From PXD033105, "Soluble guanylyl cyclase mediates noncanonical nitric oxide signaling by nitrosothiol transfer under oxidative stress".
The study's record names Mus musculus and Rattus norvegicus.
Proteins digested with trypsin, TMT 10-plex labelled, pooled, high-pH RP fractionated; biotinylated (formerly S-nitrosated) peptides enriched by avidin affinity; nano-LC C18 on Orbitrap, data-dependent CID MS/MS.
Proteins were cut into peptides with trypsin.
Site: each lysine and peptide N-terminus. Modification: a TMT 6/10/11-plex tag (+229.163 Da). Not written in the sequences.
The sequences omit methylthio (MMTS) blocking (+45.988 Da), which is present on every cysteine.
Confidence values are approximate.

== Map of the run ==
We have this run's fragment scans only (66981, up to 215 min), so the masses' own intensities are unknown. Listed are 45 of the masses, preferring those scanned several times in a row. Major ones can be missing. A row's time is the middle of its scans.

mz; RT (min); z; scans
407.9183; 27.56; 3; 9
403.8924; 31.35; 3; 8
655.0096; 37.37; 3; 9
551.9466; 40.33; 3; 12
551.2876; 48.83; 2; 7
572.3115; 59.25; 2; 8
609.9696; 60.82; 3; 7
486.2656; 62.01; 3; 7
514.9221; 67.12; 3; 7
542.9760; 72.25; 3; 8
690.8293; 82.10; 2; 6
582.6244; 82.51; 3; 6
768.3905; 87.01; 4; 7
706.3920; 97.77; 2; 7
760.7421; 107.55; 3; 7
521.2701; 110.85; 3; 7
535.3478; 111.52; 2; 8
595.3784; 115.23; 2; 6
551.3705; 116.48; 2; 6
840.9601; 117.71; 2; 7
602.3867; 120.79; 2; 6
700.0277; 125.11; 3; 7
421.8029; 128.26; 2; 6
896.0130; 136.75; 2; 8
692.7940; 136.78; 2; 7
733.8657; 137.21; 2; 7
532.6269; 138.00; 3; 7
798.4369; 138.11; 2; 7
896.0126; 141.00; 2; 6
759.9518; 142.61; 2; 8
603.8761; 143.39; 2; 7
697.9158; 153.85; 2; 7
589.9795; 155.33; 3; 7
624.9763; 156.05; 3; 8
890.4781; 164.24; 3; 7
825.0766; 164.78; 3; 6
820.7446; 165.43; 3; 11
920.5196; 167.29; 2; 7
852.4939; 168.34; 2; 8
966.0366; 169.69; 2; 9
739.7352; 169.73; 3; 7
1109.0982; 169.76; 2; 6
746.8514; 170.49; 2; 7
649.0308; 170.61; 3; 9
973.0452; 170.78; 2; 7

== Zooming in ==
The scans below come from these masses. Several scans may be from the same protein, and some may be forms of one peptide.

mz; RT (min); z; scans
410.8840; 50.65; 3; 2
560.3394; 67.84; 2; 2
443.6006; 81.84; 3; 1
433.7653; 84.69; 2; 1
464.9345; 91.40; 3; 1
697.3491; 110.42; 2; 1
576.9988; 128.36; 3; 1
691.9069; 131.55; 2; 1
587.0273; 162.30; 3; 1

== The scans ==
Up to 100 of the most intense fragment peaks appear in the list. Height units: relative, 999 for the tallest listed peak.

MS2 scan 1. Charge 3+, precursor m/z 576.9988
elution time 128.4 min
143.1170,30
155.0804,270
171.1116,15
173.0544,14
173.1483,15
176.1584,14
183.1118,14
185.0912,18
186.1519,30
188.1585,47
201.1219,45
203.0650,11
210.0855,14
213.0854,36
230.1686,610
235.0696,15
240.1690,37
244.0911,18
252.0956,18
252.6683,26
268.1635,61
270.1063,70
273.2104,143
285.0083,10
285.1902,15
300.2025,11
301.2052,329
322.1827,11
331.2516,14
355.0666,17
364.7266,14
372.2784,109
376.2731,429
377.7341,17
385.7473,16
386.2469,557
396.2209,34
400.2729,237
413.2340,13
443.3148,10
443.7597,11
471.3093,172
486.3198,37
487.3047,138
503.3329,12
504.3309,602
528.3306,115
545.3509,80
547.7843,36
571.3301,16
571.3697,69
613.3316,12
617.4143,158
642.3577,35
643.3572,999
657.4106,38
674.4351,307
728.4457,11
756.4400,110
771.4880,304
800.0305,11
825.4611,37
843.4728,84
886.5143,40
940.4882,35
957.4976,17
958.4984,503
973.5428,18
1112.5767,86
Peptide call: LTGTYSIM(ox)IQK
Chance of being right: 50%
Alternative assignments: anything else [50%]
Peak assignments:
230.1686	tag ion
504.3309	y2
376.2731	y1
617.4143	y3
487.3047	y2-17
1112.5767	b8
486.3198	y2-18
252.6683	y2^2
571.3301	prec-17^3

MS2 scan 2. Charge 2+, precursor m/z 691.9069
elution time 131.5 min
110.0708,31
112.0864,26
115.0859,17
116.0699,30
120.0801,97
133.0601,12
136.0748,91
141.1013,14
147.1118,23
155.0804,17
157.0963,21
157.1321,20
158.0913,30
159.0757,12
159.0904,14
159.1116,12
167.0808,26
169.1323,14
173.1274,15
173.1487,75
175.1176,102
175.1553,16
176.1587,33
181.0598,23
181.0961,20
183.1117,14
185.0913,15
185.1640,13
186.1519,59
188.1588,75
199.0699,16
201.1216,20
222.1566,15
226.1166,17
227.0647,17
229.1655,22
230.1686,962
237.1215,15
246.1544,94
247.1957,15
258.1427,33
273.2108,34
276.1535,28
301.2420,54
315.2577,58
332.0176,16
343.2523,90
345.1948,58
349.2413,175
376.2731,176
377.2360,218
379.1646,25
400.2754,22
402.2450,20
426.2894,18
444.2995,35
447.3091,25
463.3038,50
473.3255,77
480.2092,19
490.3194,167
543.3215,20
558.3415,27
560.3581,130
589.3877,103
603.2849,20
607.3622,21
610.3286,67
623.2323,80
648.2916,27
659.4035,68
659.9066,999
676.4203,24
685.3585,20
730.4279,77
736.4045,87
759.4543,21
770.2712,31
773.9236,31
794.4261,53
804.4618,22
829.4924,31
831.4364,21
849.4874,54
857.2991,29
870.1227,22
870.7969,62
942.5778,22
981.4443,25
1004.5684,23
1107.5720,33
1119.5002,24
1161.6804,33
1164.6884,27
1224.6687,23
Peptide call: FLVSM(ox)PSK
Chance of being right: 99%
Peak assignments:
659.9066	prec-64^2
230.1686	tag ion
377.2360	b1
376.2731	y1
349.2413	a1
490.3194	b2
560.3581	y3
589.3877	b3
120.0801	F immonium
730.4279	y5-64
345.1948	y4-18^2
794.4261	y5
463.3038	y2
829.4924	y6-64
676.4203	b4
942.5778	y7-64
759.4543	b5-64

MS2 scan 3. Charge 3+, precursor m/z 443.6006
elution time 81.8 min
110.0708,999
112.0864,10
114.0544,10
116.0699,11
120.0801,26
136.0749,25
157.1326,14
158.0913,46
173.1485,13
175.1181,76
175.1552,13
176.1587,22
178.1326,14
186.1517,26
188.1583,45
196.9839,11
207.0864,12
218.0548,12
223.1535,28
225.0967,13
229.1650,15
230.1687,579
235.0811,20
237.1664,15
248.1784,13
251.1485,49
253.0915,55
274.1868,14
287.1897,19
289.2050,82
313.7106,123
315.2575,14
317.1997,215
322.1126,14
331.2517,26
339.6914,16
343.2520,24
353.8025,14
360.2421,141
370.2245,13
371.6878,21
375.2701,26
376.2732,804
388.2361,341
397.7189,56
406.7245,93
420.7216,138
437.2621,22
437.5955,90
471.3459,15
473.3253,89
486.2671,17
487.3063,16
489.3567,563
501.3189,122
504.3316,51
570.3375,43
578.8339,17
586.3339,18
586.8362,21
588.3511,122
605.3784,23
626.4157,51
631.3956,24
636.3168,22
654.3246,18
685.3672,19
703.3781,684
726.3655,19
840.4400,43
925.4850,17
Peptide call: SAISDHLK
Chance of being right: 99%
Peak assignments:
110.0708	H immonium
376.2732	y1
703.3781	b5
230.1687	tag ion
489.3567	y2
388.2361	b2
317.1997	b1
360.2421	a2
420.7216	b6^2
313.7106	y3^2
588.3511	b4
501.3189	b3
437.5955	prec-18^3
473.3253	a3
289.2050	a1
253.0915	internal DH
626.4157	y3
251.1485	internal HL
570.3375	b4-18
840.4400	b6
223.1535	internal HL-28
685.3672	b5-18
471.3459	y2-18
225.0967	internal DH-28
370.2245	b2-18

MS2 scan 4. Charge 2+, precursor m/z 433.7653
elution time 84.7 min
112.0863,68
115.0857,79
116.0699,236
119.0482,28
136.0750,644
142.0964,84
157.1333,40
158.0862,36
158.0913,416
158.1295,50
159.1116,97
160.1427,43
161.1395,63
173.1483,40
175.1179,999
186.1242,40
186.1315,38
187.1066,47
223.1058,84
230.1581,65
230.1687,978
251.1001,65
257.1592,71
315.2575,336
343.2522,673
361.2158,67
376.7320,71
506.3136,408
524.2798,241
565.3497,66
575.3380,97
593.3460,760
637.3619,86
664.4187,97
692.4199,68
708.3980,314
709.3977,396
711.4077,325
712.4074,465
Peptide call: none found

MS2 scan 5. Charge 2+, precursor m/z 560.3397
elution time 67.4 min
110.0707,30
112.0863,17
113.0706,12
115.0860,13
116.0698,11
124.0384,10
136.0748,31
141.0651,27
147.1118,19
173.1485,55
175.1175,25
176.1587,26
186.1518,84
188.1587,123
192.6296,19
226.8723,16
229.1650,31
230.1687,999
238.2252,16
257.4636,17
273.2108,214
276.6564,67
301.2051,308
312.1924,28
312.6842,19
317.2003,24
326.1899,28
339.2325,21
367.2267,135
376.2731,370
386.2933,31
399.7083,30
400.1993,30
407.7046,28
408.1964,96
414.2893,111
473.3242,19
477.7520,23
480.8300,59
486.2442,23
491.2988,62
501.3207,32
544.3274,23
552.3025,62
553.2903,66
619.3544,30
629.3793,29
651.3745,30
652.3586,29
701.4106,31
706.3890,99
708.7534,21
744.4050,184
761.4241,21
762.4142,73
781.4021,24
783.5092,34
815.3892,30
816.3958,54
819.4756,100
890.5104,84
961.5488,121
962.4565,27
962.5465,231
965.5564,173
Peptide call: ALGGTDK
Chance of being right: 70%
Alternative assignments: anything else [30%]
Peak assignments:
230.1687	tag ion
376.2731	y1
301.2051	b1
273.2108	a1
744.4050	b6
414.2893	b2
819.4756	y6
706.3890	y5
491.2988	y2
386.2933	a2
629.3793	b5

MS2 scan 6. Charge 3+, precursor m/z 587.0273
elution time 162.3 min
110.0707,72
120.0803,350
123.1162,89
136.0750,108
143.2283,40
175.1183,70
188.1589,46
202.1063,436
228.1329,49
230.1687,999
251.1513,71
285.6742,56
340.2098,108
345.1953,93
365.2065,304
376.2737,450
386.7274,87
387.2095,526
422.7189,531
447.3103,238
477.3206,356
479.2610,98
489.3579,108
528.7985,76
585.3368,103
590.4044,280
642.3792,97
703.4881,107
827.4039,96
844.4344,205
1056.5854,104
Peptide call: DRLDDIVILTK
Chance of being right: 99%
Peak assignments:
230.1687	tag ion
422.7189	b5^2
376.2737	y1
477.3206	y2
365.2065	b4^2
590.4044	y3
844.4344	b5
703.4881	y4
1056.5854	b7
585.3368	b8^2
479.2610	b6^2
827.4039	b5-17
345.1953	b1
528.7985	b7^2
251.1513	b2^2

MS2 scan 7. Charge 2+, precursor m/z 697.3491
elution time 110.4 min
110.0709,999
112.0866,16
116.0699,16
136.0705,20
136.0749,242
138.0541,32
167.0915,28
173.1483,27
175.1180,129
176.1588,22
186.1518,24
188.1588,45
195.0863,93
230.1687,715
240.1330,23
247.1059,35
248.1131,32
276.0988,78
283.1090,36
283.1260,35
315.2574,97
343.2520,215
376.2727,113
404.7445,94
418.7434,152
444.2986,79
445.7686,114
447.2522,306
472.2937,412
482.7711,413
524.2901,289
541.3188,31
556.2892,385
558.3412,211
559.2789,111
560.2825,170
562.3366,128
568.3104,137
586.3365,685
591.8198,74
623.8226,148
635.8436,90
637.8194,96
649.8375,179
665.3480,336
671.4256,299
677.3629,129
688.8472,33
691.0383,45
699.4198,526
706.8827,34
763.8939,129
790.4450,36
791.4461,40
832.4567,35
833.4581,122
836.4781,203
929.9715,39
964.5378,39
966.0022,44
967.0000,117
Peptide call: LENLHGAM(ox)YT
Chance of being right: 99%
Peak assignments:
110.0709	H immonium
230.1687	tag ion
586.3365	b3
699.4198	b4
482.7711	b7^2
472.2937	b2
556.2892	b8^2
665.3480	prec-64^2
447.2522	b6^2
671.4256	a4
136.0749	Y immonium
343.2520	b1
558.3412	a3
836.4781	b5
418.7434	b5^2
315.2574	a1
637.8194	b9^2
195.0863	internal HG
444.2986	a2
276.0988	internal GAM(ox)
964.5378	b7
283.1260	y2
167.0915	internal HG-28

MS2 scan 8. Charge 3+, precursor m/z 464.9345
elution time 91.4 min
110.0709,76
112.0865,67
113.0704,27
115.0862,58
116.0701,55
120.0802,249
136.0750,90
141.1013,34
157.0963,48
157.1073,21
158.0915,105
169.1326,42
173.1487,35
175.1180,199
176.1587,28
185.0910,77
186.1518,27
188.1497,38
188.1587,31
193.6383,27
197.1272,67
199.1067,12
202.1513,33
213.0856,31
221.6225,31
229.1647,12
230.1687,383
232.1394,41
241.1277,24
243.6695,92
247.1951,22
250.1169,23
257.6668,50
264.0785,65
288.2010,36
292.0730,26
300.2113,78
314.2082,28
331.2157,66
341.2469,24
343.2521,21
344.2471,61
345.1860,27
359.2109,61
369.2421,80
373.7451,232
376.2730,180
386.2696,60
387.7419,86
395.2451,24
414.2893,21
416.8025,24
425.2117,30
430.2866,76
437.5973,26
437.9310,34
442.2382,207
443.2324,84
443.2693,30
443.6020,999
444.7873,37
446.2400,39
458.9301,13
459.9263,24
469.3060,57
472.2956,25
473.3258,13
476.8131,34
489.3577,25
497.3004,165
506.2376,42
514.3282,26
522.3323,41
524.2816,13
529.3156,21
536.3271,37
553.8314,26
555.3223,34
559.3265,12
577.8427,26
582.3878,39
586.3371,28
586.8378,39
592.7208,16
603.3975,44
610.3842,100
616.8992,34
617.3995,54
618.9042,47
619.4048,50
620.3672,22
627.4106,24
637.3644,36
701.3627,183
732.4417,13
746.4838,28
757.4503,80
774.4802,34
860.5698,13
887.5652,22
Peptide call: RQLFLPSM(ox)R
Chance of being right: 99%
Peak assignments:
443.6020	prec-64^3
230.1687	tag ion
120.0802	F immonium
442.2382	y4-64
175.1180	y1
497.3004	b2-17
158.0915	y1-17
610.3842	b3-17
387.7419	b4^2
757.4503	b4-17
112.0865	R-17 immonium
386.2696	b1
257.6668	b2^2
506.2376	y4
536.3271	b7^2
774.4802	b4
555.3223	y5-64
314.2082	b3^2
746.4838	a4
345.1860	y3-64
193.6383	b1^2
514.3282	b2
627.4106	b3
887.5652	b5
157.1073	y1-18
458.9301	prec-18^3

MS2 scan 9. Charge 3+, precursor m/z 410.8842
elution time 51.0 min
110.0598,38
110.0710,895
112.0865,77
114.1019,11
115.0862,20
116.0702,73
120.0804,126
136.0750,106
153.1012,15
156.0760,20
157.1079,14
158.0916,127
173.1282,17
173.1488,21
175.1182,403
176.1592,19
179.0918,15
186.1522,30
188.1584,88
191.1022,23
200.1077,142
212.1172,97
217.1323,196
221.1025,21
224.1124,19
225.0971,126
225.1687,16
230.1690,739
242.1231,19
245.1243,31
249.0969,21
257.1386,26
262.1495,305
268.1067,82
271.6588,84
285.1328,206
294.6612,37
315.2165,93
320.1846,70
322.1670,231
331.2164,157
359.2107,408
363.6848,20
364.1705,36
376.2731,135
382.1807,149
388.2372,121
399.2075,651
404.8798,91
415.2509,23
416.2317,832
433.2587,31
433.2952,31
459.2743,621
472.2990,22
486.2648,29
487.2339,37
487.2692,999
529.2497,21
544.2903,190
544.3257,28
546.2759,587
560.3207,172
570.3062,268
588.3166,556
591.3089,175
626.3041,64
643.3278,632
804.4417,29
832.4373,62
Peptide call: EGATPFHSR
Chance of being right: 99%
Peak assignments:
487.2692	b3
110.0710	H immonium
416.2317	b2
230.1690	tag ion
399.2075	y3
643.3278	y5
459.2743	a3
546.2759	y4
588.3166	b4
359.2107	b1
175.1182	y1
262.1495	y2
570.3062	b4-18
322.1670	y5^2
285.1328	internal FH
560.3207	a4
331.2164	a1
382.1807	y3-17
200.1077	y3^2
158.0916	y1-17
120.0804	F immonium
225.0971	internal HS
388.2372	a2
404.8798	prec-18^3
112.0865	R-17 immonium
626.3041	y5-17
832.4373	b6
245.1243	y2-17
804.4417	a6
257.1386	internal FH-28
191.1022	y3-18^2
529.2497	y4-17
363.6848	y6-18^2
157.1079	y1-18

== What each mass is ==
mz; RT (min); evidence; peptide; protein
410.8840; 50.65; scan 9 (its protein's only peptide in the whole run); EGATPFHSR; Slc6a6 (rests on one peptide)
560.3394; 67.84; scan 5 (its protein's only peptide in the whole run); ALGGTDK (uncertain); Erf, if the peptide is right (rests on one peptide)
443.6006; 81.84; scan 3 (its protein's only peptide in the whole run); SAISDHLK; Cggbp1 (rests on one peptide)
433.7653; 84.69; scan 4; unassigned; -
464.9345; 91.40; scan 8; RQLFLPSM(ox)R; Rabif
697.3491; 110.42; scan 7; LENLHGAM(ox)YT; Rnf181
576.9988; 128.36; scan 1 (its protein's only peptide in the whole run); LTGTYSIM(ox)IQK (only a guess); Trpv4, if the peptide is right (rests on one peptide)
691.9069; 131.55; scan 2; FLVSM(ox)PSK; Eif1ad
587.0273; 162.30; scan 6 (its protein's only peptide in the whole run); DRLDDIVILTK; Lysmd3 (rests on one peptide)